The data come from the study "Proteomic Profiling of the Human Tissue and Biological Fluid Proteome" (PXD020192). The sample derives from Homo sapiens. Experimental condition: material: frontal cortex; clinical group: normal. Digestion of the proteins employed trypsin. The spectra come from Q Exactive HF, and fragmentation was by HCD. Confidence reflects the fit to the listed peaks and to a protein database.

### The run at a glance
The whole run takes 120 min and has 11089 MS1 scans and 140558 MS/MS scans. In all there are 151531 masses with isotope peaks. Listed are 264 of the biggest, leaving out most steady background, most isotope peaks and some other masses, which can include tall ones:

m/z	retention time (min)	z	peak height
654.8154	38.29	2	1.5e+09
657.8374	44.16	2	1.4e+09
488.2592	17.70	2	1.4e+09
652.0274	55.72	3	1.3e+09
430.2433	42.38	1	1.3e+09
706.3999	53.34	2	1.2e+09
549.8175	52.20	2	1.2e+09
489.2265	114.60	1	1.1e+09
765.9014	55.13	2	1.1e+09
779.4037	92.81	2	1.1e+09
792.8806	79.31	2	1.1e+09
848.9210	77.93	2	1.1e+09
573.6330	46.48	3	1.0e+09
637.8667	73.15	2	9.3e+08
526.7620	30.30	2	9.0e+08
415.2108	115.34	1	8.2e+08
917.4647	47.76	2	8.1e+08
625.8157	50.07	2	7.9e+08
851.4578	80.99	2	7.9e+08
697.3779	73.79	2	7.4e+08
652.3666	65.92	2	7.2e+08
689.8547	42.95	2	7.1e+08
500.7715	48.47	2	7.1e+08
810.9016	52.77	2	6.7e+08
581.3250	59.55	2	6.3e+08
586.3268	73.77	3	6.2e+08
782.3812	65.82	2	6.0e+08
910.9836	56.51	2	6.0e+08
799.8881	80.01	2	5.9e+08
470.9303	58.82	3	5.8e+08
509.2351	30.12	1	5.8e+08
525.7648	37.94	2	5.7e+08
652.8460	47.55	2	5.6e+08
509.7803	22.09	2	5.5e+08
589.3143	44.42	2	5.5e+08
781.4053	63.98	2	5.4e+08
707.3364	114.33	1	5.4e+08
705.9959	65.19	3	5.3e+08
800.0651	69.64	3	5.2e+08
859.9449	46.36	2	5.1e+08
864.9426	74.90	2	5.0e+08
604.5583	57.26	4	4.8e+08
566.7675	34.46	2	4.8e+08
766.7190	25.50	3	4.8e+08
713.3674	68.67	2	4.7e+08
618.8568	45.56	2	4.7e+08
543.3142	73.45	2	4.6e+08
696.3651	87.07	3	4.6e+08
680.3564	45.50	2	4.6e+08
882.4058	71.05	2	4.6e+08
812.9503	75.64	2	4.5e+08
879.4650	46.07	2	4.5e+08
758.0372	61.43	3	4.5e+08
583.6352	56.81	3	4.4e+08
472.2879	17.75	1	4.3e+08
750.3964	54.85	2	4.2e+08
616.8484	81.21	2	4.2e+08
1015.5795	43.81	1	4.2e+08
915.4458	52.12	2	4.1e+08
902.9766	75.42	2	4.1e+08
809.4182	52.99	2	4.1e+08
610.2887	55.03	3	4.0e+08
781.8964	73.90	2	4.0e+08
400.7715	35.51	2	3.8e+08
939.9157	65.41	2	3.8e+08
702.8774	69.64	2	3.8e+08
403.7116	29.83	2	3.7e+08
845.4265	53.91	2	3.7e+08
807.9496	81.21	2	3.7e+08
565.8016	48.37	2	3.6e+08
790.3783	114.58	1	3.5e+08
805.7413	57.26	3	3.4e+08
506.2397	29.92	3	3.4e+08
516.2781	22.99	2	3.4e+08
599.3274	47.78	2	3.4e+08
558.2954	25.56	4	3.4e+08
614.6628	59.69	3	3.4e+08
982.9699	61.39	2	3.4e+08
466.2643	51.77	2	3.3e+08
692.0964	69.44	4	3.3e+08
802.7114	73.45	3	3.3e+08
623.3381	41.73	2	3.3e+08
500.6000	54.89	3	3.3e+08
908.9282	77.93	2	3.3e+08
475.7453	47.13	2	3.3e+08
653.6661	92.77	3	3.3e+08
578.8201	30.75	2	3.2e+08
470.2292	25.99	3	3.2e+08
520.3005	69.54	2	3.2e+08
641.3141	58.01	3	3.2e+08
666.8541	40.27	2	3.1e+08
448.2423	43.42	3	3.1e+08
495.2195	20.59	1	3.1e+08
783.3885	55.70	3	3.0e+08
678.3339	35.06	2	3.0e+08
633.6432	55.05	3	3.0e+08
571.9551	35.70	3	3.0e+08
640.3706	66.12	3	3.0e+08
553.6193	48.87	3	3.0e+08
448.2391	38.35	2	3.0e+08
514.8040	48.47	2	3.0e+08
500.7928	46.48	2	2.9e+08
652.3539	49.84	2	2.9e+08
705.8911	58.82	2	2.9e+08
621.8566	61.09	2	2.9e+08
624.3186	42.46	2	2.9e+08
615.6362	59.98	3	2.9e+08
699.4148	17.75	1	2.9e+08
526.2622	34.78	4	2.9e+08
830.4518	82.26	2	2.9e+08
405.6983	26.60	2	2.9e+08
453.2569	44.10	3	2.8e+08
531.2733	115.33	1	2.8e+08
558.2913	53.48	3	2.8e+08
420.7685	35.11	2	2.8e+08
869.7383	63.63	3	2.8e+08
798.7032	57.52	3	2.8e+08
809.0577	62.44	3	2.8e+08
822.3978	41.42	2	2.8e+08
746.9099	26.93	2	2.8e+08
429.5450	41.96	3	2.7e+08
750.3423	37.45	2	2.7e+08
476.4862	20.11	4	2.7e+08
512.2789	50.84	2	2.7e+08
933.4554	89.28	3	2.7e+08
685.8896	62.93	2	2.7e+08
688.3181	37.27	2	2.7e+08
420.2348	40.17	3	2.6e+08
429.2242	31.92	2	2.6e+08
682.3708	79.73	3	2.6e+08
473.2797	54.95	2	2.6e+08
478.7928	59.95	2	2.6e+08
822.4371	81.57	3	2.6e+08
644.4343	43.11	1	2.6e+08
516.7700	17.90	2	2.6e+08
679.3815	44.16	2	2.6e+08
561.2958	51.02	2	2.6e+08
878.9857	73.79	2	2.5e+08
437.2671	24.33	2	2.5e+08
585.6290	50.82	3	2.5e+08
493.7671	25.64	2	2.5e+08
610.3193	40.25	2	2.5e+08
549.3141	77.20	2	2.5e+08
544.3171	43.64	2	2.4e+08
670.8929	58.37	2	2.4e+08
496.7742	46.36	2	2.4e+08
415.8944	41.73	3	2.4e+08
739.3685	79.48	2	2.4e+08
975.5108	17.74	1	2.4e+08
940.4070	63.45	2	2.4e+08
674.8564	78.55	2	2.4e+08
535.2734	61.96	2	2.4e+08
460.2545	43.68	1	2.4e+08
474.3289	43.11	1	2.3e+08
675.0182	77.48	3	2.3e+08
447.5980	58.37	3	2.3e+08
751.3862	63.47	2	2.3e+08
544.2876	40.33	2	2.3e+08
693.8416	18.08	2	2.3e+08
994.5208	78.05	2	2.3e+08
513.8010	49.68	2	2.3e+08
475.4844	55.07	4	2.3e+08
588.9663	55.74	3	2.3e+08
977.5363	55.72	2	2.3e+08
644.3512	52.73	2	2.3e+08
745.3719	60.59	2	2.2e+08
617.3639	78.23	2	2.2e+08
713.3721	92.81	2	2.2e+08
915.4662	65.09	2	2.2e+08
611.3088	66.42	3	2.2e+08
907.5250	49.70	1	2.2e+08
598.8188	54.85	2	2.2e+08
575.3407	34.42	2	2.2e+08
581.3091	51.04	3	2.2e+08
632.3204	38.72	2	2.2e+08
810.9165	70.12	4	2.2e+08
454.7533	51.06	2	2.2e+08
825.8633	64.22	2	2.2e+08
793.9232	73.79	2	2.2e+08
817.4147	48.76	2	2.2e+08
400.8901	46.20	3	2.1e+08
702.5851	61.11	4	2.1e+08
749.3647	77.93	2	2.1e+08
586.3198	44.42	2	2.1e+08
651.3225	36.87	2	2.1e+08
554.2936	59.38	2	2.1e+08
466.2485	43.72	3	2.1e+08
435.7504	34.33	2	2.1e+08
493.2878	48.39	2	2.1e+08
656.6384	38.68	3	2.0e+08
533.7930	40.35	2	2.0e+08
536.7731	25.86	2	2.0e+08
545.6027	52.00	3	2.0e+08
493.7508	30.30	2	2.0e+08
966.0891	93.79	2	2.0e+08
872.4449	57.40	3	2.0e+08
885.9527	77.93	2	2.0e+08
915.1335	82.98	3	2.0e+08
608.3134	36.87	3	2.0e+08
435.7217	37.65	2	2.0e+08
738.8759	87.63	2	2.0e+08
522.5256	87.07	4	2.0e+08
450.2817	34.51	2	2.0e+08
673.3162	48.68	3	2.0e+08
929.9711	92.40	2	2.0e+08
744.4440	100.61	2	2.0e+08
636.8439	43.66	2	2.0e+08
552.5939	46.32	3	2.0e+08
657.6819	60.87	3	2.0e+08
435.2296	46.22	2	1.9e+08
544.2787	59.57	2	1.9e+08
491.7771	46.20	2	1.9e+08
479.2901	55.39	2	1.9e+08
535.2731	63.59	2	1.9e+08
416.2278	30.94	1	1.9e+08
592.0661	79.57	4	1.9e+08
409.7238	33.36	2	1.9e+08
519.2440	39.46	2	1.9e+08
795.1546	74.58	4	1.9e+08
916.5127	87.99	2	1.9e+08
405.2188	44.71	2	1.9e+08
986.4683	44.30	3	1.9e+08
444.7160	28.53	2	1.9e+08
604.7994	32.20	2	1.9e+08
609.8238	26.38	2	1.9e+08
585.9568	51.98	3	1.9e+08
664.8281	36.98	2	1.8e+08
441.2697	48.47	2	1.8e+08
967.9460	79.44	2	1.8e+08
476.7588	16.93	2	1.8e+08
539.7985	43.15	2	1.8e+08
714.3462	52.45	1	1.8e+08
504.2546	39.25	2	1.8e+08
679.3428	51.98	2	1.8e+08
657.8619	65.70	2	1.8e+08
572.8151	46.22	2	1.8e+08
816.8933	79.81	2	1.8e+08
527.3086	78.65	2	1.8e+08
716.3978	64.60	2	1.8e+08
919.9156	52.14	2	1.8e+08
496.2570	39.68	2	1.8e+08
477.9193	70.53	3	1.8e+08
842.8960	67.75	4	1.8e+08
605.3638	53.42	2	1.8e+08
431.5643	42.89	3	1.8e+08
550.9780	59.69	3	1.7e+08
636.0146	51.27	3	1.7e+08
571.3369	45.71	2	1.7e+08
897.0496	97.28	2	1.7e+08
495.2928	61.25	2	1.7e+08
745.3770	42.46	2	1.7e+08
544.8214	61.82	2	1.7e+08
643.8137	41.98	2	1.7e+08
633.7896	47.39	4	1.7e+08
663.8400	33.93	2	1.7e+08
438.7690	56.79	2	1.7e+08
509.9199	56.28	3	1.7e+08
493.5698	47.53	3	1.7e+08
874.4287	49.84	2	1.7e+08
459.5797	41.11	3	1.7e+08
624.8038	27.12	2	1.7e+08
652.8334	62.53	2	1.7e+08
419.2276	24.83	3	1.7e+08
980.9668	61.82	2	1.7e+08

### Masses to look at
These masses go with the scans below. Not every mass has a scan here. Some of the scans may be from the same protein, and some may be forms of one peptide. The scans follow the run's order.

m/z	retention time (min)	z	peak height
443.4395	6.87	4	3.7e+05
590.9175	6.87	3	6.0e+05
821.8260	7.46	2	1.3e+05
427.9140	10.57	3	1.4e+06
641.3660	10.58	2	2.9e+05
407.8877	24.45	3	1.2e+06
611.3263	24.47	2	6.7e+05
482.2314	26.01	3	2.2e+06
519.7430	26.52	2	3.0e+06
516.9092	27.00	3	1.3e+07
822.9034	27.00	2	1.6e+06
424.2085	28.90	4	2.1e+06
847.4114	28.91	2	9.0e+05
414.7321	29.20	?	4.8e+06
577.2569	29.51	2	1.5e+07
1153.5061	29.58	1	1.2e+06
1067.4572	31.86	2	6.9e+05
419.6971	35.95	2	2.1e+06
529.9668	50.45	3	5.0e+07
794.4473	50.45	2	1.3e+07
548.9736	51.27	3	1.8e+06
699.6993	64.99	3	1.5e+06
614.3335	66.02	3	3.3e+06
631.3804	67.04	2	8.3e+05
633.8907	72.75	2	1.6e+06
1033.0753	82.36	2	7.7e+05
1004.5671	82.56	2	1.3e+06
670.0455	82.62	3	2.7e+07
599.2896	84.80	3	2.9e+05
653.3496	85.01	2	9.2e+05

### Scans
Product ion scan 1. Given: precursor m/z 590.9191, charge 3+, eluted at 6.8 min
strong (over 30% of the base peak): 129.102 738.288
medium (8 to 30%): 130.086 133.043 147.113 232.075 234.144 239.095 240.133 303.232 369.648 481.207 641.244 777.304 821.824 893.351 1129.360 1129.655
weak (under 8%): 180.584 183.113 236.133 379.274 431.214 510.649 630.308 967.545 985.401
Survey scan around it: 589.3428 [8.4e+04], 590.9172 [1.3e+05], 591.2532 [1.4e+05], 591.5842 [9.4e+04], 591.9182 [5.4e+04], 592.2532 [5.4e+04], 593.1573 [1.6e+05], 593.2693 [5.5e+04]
Candidate: KAAC(cam)AC(cam)DQKPC(cam)SC(cam)SK
Chance of being right: 99%
Source protein: Glutamate decarboxylase 2 (GAD2, Q05329)
Explained peaks:
| m/z | ion |
|---|---|
| 129.102 | y1-H2O |
| 738.288 | y6 |
| 777.304 | b7 |
| 232.075 | internal AC(cam) |
| 821.824 | y14(2+) |
| 641.244 | y5 |
| 369.648 | y6(2+) |
| 147.113 | y1 |
| 234.144 | y2 |
| 481.207 | y4 |
| 130.086 | y1-NH3 |
| 133.043 | immonium C(cam) |
| 431.214 | b4 |
| 183.113 | b2-NH3 |

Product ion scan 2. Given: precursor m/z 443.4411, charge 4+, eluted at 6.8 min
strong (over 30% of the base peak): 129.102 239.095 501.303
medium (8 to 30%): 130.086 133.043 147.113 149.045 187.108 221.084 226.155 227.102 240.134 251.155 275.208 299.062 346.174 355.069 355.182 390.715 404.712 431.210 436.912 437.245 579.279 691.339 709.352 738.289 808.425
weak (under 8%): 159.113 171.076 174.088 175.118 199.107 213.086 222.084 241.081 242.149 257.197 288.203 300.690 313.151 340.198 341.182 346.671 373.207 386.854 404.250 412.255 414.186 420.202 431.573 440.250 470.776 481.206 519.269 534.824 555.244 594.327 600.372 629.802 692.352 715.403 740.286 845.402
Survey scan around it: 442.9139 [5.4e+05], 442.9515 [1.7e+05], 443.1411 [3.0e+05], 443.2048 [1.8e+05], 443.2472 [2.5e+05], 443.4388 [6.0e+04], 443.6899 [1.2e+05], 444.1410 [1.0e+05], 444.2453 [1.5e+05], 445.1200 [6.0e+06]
The same neutral mass as scan 1, at another charge and at about the same time. The peaks in common include that scan's b4, y1, y4 and y6.
Candidate: KAAC(cam)AC(cam)DQKPC(cam)SC(cam)SK
Chance of being right: 90%
Source protein: Glutamate decarboxylase 2 (GAD2, Q05329)
Explained peaks:
| m/z | ion |
|---|---|
| 129.102 | y1-H2O |
| 738.289 | y6 |
| 147.113 | y1 |
| 130.086 | y1-NH3 |
| 133.043 | immonium C(cam) |
| 431.210 | b4 |
| 481.206 | y4 |
| 555.244 | y9(2+) |

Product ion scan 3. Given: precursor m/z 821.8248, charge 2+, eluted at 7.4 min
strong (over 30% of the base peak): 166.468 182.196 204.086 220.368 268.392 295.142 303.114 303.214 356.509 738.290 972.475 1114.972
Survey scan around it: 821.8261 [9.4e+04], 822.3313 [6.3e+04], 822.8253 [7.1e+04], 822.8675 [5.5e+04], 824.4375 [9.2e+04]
Candidate: AAC(cam)AC(cam)DQKPC(cam)SC(cam)SK
Chance of being right: 60%
Source protein: Glutamate decarboxylase 2 (GAD2, Q05329), if the peptide is right
Explained peaks:
| m/z | ion |
|---|---|
| 738.290 | y6 |
| 303.114 | b3 |

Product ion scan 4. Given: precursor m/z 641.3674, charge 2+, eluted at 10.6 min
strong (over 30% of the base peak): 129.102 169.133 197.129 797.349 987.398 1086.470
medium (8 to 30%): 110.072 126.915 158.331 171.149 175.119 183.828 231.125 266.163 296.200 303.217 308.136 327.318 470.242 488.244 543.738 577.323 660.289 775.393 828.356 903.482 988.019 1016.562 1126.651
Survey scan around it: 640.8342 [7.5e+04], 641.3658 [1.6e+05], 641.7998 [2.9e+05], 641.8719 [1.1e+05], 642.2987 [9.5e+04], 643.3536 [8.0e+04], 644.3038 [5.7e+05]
Candidate: KHLKEETQLR
Chance of being right: 99%
Source protein: Protein RUFY3 (RUFY3, Q7L099)
Explained peaks:
| m/z | ion |
|---|---|
| 577.323 | y9(2+) |
| 1016.562 | y8 |
| 266.163 | b2 |
| 903.482 | y7 |
| 175.119 | y1 |
| 110.072 | immonium H |
| 775.393 | y6 |

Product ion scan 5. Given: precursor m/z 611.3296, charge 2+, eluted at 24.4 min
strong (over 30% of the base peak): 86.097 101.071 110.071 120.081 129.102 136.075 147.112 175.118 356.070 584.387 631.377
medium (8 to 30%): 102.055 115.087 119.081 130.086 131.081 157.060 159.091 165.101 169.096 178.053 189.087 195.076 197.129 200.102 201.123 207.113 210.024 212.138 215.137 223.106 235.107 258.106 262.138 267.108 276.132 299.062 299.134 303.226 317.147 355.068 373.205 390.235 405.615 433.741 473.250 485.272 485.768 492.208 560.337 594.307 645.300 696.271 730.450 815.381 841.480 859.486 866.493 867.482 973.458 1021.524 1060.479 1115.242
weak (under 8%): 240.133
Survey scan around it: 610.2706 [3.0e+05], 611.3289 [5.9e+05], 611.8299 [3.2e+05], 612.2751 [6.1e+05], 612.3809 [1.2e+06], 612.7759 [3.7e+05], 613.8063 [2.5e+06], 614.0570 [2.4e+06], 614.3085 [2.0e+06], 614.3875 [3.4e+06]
Candidate: YAQEVAGLKDK
Chance of being right: 99%
Source protein: CAP-Gly domain-containing linker protein 2 (CLIP2, Q9UDT6)
Explained peaks:
| m/z | ion |
|---|---|
| 136.075 | immonium Y |
| 129.102 | y1-H2O |
| 101.071 | immonium Q |
| 86.097 | immonium L/I |
| 631.377 | y6 |
| 147.112 | y1 |
| 859.486 | y8 |
| 102.055 | immonium E |
| 730.450 | y7 |
| 485.768 | y9-NH3(2+) |
| 235.107 | b2 |
| 373.205 | y3-NH3 |
| 390.235 | y3 |
| 207.113 | a2 |
| 560.337 | y5 |
| 485.272 | y9-H2O(2+) |
| 130.086 | y1-NH3 |
| 262.138 | y2 |
| 492.208 | b4 |
| 841.480 | y8-H2O |

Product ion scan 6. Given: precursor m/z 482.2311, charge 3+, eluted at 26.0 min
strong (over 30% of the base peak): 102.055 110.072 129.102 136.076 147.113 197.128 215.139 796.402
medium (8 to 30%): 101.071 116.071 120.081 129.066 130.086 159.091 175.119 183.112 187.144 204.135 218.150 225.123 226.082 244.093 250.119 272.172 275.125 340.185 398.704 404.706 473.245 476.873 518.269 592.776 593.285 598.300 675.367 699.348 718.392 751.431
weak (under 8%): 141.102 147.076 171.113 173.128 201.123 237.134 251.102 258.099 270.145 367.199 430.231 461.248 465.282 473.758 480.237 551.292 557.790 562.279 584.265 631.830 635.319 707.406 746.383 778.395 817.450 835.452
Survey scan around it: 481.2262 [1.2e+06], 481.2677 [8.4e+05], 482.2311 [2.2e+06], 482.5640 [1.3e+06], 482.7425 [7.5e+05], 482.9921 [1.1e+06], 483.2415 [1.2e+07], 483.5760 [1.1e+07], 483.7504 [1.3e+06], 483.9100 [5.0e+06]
Candidate: EIENYPTC(cam)YKK
Chance of being right: 99%
Source protein: Gamma-soluble NSF attachment protein (NAPG, Q99747)
Explained peaks:
| m/z | ion |
|---|---|
| 129.102 | y1-H2O |
| 136.076 | immonium Y |
| 796.402 | y6 |
| 147.113 | y1 |
| 102.055 | a1 |
| 215.139 | a2 |
| 398.704 | y6(2+) |
| 130.086 | y1-NH3 |
| 699.348 | y5 |
| 225.123 | b2-H2O |
| 598.300 | y4 |
| 592.776 | y9-H2O(2+) |
| 480.237 | y7(2+) |
| 778.395 | y6-H2O |

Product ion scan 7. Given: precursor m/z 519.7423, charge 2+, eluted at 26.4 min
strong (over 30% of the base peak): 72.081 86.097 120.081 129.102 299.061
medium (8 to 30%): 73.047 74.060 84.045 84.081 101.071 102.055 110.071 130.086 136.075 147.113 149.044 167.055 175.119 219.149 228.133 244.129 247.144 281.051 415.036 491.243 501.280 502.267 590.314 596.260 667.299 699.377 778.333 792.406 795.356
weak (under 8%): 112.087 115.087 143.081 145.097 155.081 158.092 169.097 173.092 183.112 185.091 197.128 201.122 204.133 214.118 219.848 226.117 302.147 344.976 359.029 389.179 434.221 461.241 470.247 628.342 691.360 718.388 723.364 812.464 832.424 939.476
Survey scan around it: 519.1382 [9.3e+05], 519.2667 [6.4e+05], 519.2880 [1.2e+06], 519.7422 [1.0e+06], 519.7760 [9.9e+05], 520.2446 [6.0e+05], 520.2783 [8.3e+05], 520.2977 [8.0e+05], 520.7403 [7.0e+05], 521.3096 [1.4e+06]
Candidate: SGVQAC(cam)FNR
Chance of being right: 75%
Source protein: Guanine nucleotide-binding protein G(i) subunit alpha-1 (GNAI1, P63096), if the peptide is right
Explained peaks:
| m/z | ion |
|---|---|
| 72.081 | immonium V |
| 120.081 | immonium F |
| 175.119 | y1 |
| 667.299 | y5 |
| 101.071 | immonium Q |
| 795.356 | y6 |
| 84.045 | immonium Q-NH3 |
| 244.129 | b3 |
| 596.260 | y4 |
| 778.333 | y6-NH3 |
| 226.117 | b3-H2O |
| 112.087 | immonium R-NH3 |
| 158.092 | y1-NH3 |

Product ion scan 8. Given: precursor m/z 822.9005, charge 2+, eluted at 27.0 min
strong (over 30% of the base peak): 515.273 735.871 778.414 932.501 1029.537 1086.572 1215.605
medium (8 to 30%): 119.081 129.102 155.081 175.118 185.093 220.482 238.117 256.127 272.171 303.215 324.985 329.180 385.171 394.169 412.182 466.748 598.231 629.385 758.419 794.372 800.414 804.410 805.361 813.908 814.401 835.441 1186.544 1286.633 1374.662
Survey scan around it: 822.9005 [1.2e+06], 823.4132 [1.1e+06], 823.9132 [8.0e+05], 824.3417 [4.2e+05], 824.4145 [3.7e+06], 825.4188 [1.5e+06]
Candidate: SSPSAEGPPGPPSGPAPR
Chance of being right: 99%
Source protein: Target of Myb1 membrane trafficking protein (TOM1, O60784)
Explained peaks:
| m/z | ion |
|---|---|
| 1086.572 | y12 |
| 1029.537 | y11 |
| 515.273 | y11(2+) |
| 932.501 | y10 |
| 735.871 | y16(2+) |
| 778.414 | y8 |
| 1215.605 | y13 |
| 385.171 | internal PSAE |
| 175.118 | y1 |
| 814.401 | precursor-NH3(2+) |
| 272.171 | y2 |
| 1286.633 | y14 |
| 155.081 | internal GP |
| 256.127 | internal PSA |
| 185.093 | internal SP |
| 238.117 | internal PSA-H2O |
| 466.748 | y10(2+) |
| 412.182 | b5-H2O |
| 835.441 | y9 |
| 813.908 | precursor-H2O(2+) |

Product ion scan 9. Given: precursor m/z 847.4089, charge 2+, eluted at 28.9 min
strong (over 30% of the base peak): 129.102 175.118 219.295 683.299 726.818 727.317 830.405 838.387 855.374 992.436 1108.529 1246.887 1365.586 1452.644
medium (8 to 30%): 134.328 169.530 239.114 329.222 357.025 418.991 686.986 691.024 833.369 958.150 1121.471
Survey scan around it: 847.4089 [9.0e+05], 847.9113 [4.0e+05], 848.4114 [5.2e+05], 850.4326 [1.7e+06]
Candidate: KISPFEHQTYC(cam)QR
Chance of being right: 99%
Source protein: Mitogen-activated protein kinase 1 (MAPK1, P28482) (or a close relative)
Explained peaks:
| m/z | ion |
|---|---|
| 992.436 | y7 |
| 1365.586 | y10 |
| 727.317 | y5 |
| 726.818 | y11(2+) |
| 683.299 | y10(2+) |
| 1452.644 | y11 |
| 855.374 | y6 |
| 175.118 | y1 |
| 1121.471 | y8 |
| 329.222 | b3 |

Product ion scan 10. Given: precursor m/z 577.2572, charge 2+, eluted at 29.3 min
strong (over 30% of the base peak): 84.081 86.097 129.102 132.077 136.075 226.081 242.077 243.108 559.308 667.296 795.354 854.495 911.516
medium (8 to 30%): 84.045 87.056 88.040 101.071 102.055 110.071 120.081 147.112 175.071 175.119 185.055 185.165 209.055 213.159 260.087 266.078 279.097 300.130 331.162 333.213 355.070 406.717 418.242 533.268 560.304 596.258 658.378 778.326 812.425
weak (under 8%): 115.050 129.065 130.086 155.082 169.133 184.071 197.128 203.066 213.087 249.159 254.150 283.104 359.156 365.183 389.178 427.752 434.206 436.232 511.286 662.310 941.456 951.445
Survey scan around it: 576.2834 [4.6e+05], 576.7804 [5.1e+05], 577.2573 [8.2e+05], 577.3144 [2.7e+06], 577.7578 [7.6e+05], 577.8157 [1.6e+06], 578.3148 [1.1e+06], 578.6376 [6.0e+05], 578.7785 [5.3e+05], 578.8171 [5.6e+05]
Candidate: DSGVQAC(cam)FNR
Chance of being right: 99%
Source protein: Guanine nucleotide-binding protein G(i) subunit alpha-1 (GNAI1, P63096)
Explained peaks:
| m/z | ion |
|---|---|
| 795.354 | y6 |
| 667.296 | y5 |
| 242.077 | b3-H2O |
| 84.045 | immonium Q-NH3 |
| 87.056 | immonium N |
| 175.119 | y1 |
| 260.087 | b3 |
| 101.071 | immonium Q |
| 596.258 | y4 |
| 331.162 | a4 |
| 778.326 | y6-NH3 |
| 88.040 | a1 |
| 185.055 | b2-H2O |
| 120.081 | immonium F |
| 175.071 | a2 |
| 359.156 | b4 |
| 951.445 | y8 |
| 436.232 | y3 |
| 203.066 | b2 |
Probably co-isolated: NQGPVVPESVK/2 at m/z 577.32, with y1 147.112, b2 243.108, b3 300.130, y3 333.213, y5 559.308, y6 658.378, y8 854.495, y9 911.516

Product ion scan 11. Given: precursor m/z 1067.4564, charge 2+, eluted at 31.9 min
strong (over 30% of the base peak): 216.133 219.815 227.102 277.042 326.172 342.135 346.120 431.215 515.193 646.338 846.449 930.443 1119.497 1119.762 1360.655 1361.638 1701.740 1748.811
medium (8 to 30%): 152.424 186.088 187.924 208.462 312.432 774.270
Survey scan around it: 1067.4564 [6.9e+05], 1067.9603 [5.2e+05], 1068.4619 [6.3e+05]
Candidate: ANC(cam)SPEDPC(cam)QETVSKPEVS
Chance of being right: 90%
Source protein: Proline-rich transmembrane protein 2 (PRRT2, Q7Z6L0)
Explained peaks:
| m/z | ion |
|---|---|
| 1360.655 | y12 |
| 431.215 | y4 |
| 346.120 | b3 |
| 1701.740 | y15 |
| 326.172 | internal PEV |
| 646.338 | y6 |
| 515.193 | internal PC(cam)QE |
| 846.449 | y8 |
| 774.270 | b7 |
| 186.088 | b2 |

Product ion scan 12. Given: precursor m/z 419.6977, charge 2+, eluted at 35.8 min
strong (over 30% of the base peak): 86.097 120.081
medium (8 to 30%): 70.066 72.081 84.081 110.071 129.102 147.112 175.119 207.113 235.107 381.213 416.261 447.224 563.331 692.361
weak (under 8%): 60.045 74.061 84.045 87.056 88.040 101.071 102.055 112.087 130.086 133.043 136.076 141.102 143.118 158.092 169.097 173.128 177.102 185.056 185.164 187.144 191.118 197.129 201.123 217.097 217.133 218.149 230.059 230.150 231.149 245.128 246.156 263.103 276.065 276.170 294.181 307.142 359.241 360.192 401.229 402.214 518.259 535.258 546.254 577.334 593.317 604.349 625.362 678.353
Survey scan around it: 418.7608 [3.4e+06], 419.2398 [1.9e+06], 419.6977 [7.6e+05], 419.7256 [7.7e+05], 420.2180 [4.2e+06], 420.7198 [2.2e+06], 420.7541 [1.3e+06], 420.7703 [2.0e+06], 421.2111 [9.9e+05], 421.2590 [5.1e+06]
Candidate: C(cam)DFGLAR
Chance of being right: 90%
Source protein: Mitogen-activated protein kinase 1 (MAPK1, P28482) (or a close relative)
Explained peaks:
| m/z | ion |
|---|---|
| 120.081 | immonium F |
| 86.097 | immonium L/I |
| 175.119 | y1 |
| 416.261 | y4 |
| 563.331 | y5 |
| 133.043 | a1 |
| 276.065 | b2 |
| 359.241 | y3 |
| 678.353 | y6 |
| 158.092 | y1-NH3 |
| 246.156 | y2 |
| 88.040 | immonium D |
| 112.087 | immonium R-NH3 |

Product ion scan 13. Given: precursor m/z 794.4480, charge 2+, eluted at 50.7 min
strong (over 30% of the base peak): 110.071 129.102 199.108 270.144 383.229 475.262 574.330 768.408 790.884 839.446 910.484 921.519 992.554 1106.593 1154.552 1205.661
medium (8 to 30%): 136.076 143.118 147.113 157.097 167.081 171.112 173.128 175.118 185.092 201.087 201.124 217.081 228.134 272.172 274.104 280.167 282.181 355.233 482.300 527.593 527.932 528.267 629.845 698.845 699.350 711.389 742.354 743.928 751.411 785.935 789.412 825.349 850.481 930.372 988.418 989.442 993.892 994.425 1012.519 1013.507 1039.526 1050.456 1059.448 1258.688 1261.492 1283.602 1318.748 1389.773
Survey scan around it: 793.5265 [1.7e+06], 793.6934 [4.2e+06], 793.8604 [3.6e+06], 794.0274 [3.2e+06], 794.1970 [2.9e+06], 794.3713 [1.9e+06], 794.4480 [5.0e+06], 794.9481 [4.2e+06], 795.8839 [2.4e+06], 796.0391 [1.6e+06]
Candidate: TPALVNAAVTYSKPR
Chance of being right: 99%
Source protein: ATP synthase F(0) complex subunit g, mitochondrial (ATP5MG, O75964)
Explained peaks:
| m/z | ion |
|---|---|
| 1106.593 | y10 |
| 1205.661 | y11 |
| 270.144 | b3 |
| 383.229 | b4 |
| 921.519 | y8 |
| 992.554 | y9 |
| 199.108 | b2 |
| 171.112 | a2 |
| 751.411 | y6 |
| 850.481 | y7 |
| 175.118 | y1 |
| 482.300 | b5 |
| 282.181 | internal PAL |
| 355.233 | a4 |
| 1389.773 | y13 |
| 1318.748 | y12 |
| 136.076 | immonium Y |
| 743.928 | y14(2+) |
| 785.935 | precursor-NH3(2+) |
| 272.172 | y2 |

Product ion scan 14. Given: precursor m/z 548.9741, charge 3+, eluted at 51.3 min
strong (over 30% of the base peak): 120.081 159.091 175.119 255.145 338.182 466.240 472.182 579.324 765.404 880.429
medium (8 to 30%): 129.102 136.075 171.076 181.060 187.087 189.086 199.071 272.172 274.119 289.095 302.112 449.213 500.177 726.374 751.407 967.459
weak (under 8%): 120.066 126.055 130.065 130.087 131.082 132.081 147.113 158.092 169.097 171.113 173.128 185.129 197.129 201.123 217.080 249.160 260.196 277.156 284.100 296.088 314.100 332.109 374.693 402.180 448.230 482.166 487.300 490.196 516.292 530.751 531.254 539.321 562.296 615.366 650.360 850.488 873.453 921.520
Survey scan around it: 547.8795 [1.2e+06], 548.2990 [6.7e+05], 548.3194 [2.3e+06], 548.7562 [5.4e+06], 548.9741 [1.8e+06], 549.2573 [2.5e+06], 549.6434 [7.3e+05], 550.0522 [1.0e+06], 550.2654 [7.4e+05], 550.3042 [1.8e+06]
Relative to scan 13, this peptide measures about 57.02 Da heavier. Shared peaks include scan 13's y1, y2, y6, y7 and y8. Shifted by that mass: scan 13's b5 to 539.321.
Candidate: (cam)-TPALVNAAVTYSKPR
Chance of being right: 70%
Source protein: ATP synthase F(0) complex subunit g, mitochondrial (ATP5MG, O75964), if the peptide is right
Explained peaks:
| m/z | ion |
|---|---|
| 255.145 | y2-NH3 |
| 175.119 | y1 |
| 272.172 | y2 |
| 136.075 | immonium Y |
| 751.407 | y6 |
| 158.092 | y1-NH3 |
| 850.488 | y7 |
| 650.360 | y5 |
| 487.300 | y4 |
| 131.082 | a1 |
| 539.321 | b5 |
| 921.520 | y8 |

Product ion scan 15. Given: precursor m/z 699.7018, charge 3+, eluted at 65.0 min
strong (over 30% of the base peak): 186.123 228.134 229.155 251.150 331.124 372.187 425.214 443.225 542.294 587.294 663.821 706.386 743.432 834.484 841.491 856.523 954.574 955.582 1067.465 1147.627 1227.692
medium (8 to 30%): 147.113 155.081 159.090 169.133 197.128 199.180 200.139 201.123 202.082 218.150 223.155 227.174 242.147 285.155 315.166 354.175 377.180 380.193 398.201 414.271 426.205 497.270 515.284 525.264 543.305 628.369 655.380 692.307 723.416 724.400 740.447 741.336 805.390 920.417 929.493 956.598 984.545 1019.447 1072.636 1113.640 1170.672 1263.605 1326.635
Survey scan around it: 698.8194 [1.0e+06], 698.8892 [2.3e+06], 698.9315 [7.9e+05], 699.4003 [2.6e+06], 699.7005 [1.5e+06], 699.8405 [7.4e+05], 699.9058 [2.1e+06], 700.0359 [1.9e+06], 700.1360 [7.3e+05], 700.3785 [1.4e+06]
Candidate: (pyro)-QRPEVIKPVFDLGETEEK
Chance of being right: 90%
Source protein: MAP kinase-activating death domain protein (MADD, Q8WXG6)
Explained peaks:
| m/z | ion |
|---|---|
| 834.484 | b7 |
| 706.386 | b6 |
| 147.113 | y1 |
| 692.307 | y6 |
| 1263.605 | y11 |
| 805.390 | y7 |
| 920.417 | y8 |

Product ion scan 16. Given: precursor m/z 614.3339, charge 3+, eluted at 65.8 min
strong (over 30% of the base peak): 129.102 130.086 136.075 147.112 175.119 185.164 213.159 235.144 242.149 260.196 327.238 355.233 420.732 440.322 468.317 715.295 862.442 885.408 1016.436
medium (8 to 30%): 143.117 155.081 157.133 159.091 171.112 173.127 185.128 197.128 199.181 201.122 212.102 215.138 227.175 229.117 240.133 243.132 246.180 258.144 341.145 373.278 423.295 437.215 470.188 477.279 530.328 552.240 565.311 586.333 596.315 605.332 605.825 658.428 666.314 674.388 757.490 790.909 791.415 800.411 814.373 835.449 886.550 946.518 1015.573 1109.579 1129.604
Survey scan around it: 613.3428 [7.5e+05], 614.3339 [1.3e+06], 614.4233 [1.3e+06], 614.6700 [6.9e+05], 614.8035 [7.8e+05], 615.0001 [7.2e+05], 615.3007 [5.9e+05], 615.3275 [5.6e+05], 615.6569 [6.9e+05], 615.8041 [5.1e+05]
Candidate: ATSHIC(cam)EVEKEIALLK
Chance of being right: 60%
Source protein: CAP-Gly domain-containing linker protein 2 (CLIP2, Q9UDT6), if the peptide is right
Explained peaks:
| m/z | ion |
|---|---|
| 129.102 | y1-H2O |
| 260.196 | y2 |
| 147.112 | y1 |
| 130.086 | y1-NH3 |
| 373.278 | y3 |
| 791.415 | b14(2+) |
| 155.081 | b2-H2O |

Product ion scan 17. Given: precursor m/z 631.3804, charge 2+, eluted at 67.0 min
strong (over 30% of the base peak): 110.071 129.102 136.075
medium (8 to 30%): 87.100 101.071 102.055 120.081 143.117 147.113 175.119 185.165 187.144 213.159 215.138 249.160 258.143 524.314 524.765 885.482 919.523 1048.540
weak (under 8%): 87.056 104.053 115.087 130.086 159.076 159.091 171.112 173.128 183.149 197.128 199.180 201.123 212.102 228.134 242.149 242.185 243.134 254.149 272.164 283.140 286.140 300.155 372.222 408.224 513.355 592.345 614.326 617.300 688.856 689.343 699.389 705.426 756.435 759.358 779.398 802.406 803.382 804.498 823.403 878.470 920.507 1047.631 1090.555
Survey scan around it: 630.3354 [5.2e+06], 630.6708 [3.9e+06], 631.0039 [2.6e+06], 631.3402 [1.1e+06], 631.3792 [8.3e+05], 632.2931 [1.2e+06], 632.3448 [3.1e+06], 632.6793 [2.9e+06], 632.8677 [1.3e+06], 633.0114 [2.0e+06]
Candidate: TLKDVIALNFK
Chance of being right: 99%
Source protein: Contactin-associated protein-like 2 (CNTNAP2, Q9UHC6)
Explained peaks:
| m/z | ion |
|---|---|
| 129.102 | y1-H2O |
| 120.081 | immonium F |
| 187.144 | a2 |
| 147.113 | y1 |
| 919.523 | y8 |
| 524.314 | y9(2+) |
| 215.138 | b2 |
| 130.086 | y1-NH3 |
| 592.345 | y5 |
| 705.426 | y6 |
| 87.056 | immonium N |
| 197.128 | b2-H2O |
| 408.224 | y3 |
| 804.498 | y7 |

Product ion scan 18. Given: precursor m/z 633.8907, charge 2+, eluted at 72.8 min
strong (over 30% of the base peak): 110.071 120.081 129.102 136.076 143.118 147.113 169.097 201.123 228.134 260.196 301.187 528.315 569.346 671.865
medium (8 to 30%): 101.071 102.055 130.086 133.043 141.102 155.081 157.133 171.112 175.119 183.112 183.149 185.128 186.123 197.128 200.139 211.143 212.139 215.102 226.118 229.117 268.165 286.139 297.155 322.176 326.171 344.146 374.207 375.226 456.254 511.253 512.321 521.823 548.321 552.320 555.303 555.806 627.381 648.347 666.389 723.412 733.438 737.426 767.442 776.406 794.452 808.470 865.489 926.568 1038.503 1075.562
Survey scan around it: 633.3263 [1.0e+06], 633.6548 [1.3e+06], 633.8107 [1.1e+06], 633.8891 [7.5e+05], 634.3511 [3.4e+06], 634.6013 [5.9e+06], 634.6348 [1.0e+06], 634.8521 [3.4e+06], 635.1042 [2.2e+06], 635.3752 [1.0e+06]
Candidate: (cam)-LGLSLVVPGGGIK
Chance of being right: 85%
Source protein: Gamma-soluble NSF attachment protein (NAPG, Q99747)
Explained peaks:
| m/z | ion |
|---|---|
| 129.102 | y1-H2O |
| 147.113 | y1 |
| 143.118 | a1 |
| 260.196 | y2 |
| 228.134 | b2 |
| 528.315 | y6 |
| 130.086 | y1-NH3 |
| 171.112 | b1 |
| 200.139 | a2 |
| 926.568 | y10 |
| 627.381 | y7 |

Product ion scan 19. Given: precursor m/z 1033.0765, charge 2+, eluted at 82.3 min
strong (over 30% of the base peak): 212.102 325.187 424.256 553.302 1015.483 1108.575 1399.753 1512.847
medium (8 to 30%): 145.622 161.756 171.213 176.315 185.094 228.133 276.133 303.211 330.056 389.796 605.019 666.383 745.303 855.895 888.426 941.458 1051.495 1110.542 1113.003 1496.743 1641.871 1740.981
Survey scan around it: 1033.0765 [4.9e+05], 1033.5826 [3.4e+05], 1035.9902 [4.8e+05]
Candidate: (cam)-PGIVELPTLEELKVDEVK
Chance of being right: 40%
Source protein: NADH dehydrogenase [ubiquinone] 1 alpha subcomplex subunit 8 (NDUFA8, P51970), if the peptide is right
Explained peaks:
| m/z | ion |
|---|---|
| 553.302 | b5 |
| 1399.753 | y12 |
| 325.187 | b3 |
| 212.102 | b2 |
| 424.256 | b4 |
| 1512.847 | y13 |
| 1641.871 | y14 |
| 1740.981 | y15 |
| 666.383 | b6 |

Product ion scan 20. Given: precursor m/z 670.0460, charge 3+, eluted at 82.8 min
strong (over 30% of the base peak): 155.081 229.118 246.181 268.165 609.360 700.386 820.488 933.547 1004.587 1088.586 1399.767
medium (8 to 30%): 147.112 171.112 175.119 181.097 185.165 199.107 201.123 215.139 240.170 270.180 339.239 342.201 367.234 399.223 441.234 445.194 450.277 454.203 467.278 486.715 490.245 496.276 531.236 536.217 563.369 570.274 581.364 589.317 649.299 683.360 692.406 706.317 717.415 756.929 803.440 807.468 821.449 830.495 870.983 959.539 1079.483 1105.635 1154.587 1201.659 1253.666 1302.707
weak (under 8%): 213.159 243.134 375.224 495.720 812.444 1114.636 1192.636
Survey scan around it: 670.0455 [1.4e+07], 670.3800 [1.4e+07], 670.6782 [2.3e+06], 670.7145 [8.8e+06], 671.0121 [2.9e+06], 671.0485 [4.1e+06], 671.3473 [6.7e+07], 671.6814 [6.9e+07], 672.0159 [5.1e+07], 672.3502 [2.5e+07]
Candidate: PGIVELPTLEELKVDEVK
Chance of being right: 99%
Source protein: NADH dehydrogenase [ubiquinone] 1 alpha subcomplex subunit 8 (NDUFA8, P51970)
Explained peaks:
| m/z | ion |
|---|---|
| 155.081 | b2 |
| 700.386 | y12(2+) |
| 268.165 | b3 |
| 1399.767 | y12 |
| 229.118 | internal VE |
| 246.181 | y2 |
| 609.360 | b6 |
| 1088.586 | y9 |
| 147.112 | y1 |
| 496.276 | b5 |
| 756.929 | y13(2+) |
| 717.415 | y6 |
| 959.539 | y8 |
| 240.170 | a3 |
| 342.201 | internal IVE |
| 339.239 | a4 |
| 367.234 | b4 |
| 589.317 | y5 |
| 399.223 | internal GIVE |
| 830.495 | y7 |
| 870.983 | y15(2+) |
| 1201.659 | y10 |
| 821.449 | y14(2+) |
| 683.360 | internal PTLEEL |
| 1302.707 | y11 |
| 215.139 | internal TL |
| 171.112 | internal GI |
| 441.234 | internal ELPT |
| 199.107 | internal PT |
| 270.180 | internal GIV |
| 490.245 | y4 |
| 581.364 | a6 |
| 185.165 | internal IV-CO |
| 570.274 | internal PTLEE |
| 181.097 | internal PT-H2O |
| 201.123 | internal VE-CO |
| 812.444 | y14-H2O(2+) |
| 243.134 | internal EL |
| 375.224 | y3 |
| 213.159 | internal IV |

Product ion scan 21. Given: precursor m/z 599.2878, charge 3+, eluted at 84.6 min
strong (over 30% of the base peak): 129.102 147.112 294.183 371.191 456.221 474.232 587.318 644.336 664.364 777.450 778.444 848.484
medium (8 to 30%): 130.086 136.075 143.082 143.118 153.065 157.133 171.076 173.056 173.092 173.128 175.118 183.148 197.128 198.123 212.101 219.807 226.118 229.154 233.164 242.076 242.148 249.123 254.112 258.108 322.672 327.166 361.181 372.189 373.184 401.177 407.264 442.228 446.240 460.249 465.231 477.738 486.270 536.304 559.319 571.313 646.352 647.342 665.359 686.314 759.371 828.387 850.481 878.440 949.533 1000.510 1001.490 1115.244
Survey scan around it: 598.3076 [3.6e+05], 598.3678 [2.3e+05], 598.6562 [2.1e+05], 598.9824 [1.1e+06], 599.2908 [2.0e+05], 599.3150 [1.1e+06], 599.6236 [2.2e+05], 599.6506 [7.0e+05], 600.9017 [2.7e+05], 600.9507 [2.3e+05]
Candidate: AAEVGDDFLGDFVVGER
Chance of being right: 90%
Source protein: CAP-Gly domain-containing linker protein 2 (CLIP2, Q9UDT6)
Explained peaks:
| m/z | ion |
|---|---|
| 371.191 | b4 |
| 559.319 | y5 |
| 460.249 | y4 |
| 175.118 | y1 |
| 878.440 | y8 |
| 254.112 | b3-H2O |
| 143.082 | b2 |
| 361.181 | y3 |

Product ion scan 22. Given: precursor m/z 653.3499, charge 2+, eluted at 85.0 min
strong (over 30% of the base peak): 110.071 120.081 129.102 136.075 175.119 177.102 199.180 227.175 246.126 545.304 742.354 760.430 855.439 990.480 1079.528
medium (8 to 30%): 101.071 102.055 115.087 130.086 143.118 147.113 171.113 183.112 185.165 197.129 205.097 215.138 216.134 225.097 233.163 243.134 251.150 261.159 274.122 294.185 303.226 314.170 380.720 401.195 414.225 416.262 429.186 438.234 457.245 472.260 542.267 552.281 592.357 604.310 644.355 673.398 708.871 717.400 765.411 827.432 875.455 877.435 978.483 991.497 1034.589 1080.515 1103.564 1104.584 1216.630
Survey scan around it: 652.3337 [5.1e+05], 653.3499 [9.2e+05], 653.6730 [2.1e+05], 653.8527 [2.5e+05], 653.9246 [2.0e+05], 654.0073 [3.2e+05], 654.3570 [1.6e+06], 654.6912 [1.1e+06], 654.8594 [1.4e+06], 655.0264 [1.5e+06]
Candidate: LLTTC(cam)LFYFK
Chance of being right: 99%
Source protein: Maestro heat-like repeat-containing protein family member 1 (MROH1, Q8NDA8)
Explained peaks:
| m/z | ion |
|---|---|
| 120.081 | immonium F |
| 129.102 | y1-H2O |
| 199.180 | a2 |
| 227.175 | b2 |
| 1079.528 | y8 |
| 136.075 | immonium Y |
| 147.113 | y1 |
| 130.086 | y1-NH3 |
| 877.435 | y6 |
| 604.310 | y4 |
| 457.245 | y3 |
| 717.400 | y5 |
| 978.483 | y7 |
| 644.355 | precursor-H2O(2+) |
| 294.185 | y2 |

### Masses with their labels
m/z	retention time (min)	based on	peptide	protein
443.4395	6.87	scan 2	KAAC(cam)AC(cam)DQKPC(cam)SC(cam)SK	GAD2
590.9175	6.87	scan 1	KAAC(cam)AC(cam)DQKPC(cam)SC(cam)SK	GAD2
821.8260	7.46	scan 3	AAC(cam)AC(cam)DQKPC(cam)SC(cam)SK (uncertain)	GAD2, if the peptide is right
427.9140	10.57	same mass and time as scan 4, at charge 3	KHLKEETQLR	RUFY3
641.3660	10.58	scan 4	KHLKEETQLR	RUFY3
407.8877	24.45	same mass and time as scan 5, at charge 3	YAQEVAGLKDK	CLIP2
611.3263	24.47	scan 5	YAQEVAGLKDK	CLIP2
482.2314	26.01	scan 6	EIENYPTC(cam)YKK	NAPG
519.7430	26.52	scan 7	SGVQAC(cam)FNR (uncertain)	GNAI1, if the peptide is right
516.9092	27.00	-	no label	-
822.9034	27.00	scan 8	SSPSAEGPPGPPSGPAPR	TOM1
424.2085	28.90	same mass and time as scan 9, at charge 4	KISPFEHQTYC(cam)QR	MAPK1 (or a close relative)
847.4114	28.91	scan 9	KISPFEHQTYC(cam)QR	MAPK1 (or a close relative)
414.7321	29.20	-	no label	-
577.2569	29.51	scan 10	DSGVQAC(cam)FNR	GNAI1
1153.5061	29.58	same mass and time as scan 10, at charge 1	DSGVQAC(cam)FNR	GNAI1
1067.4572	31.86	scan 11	ANC(cam)SPEDPC(cam)QETVSKPEVS	PRRT2
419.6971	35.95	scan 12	C(cam)DFGLAR	MAPK1 (or a close relative)
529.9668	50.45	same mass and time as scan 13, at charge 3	TPALVNAAVTYSKPR	ATP5MG
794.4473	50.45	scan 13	TPALVNAAVTYSKPR	ATP5MG
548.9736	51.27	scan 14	(cam)-TPALVNAAVTYSKPR (uncertain)	ATP5MG, if the peptide is right
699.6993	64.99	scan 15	(pyro)-QRPEVIKPVFDLGETEEK	MADD
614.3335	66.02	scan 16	ATSHIC(cam)EVEKEIALLK (uncertain)	CLIP2, if the peptide is right
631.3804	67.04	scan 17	TLKDVIALNFK	CNTNAP2
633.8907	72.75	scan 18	(cam)-LGLSLVVPGGGIK	NAPG
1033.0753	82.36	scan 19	(cam)-PGIVELPTLEELKVDEVK (only a guess)	NDUFA8, if the peptide is right
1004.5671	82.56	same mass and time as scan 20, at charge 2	PGIVELPTLEELKVDEVK	NDUFA8
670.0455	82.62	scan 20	PGIVELPTLEELKVDEVK	NDUFA8
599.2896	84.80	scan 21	AAEVGDDFLGDFVVGER	CLIP2
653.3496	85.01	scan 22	LLTTC(cam)LFYFK	MROH1

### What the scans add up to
- Scans 5 and 21: 2 peptides of CAP-Gly domain-containing linker protein 2 (CLIP2, Q9UDT6). These scans cover residues 68-84 and 588-598 of its 1046 residues. Scan 16 may belong here too.
- Scans 6 and 18: 2 peptides of Gamma-soluble NSF attachment protein (NAPG, Q99747). These scans cover residues 186-196 and 269-281 of its 312 residues.
- Scans 9 and 12: 2 peptides of Mitogen-activated protein kinase 1 (MAPK1, P28482). These scans cover residues 55-67 and 166-172 of its 360 residues. Each could also come from a close relative.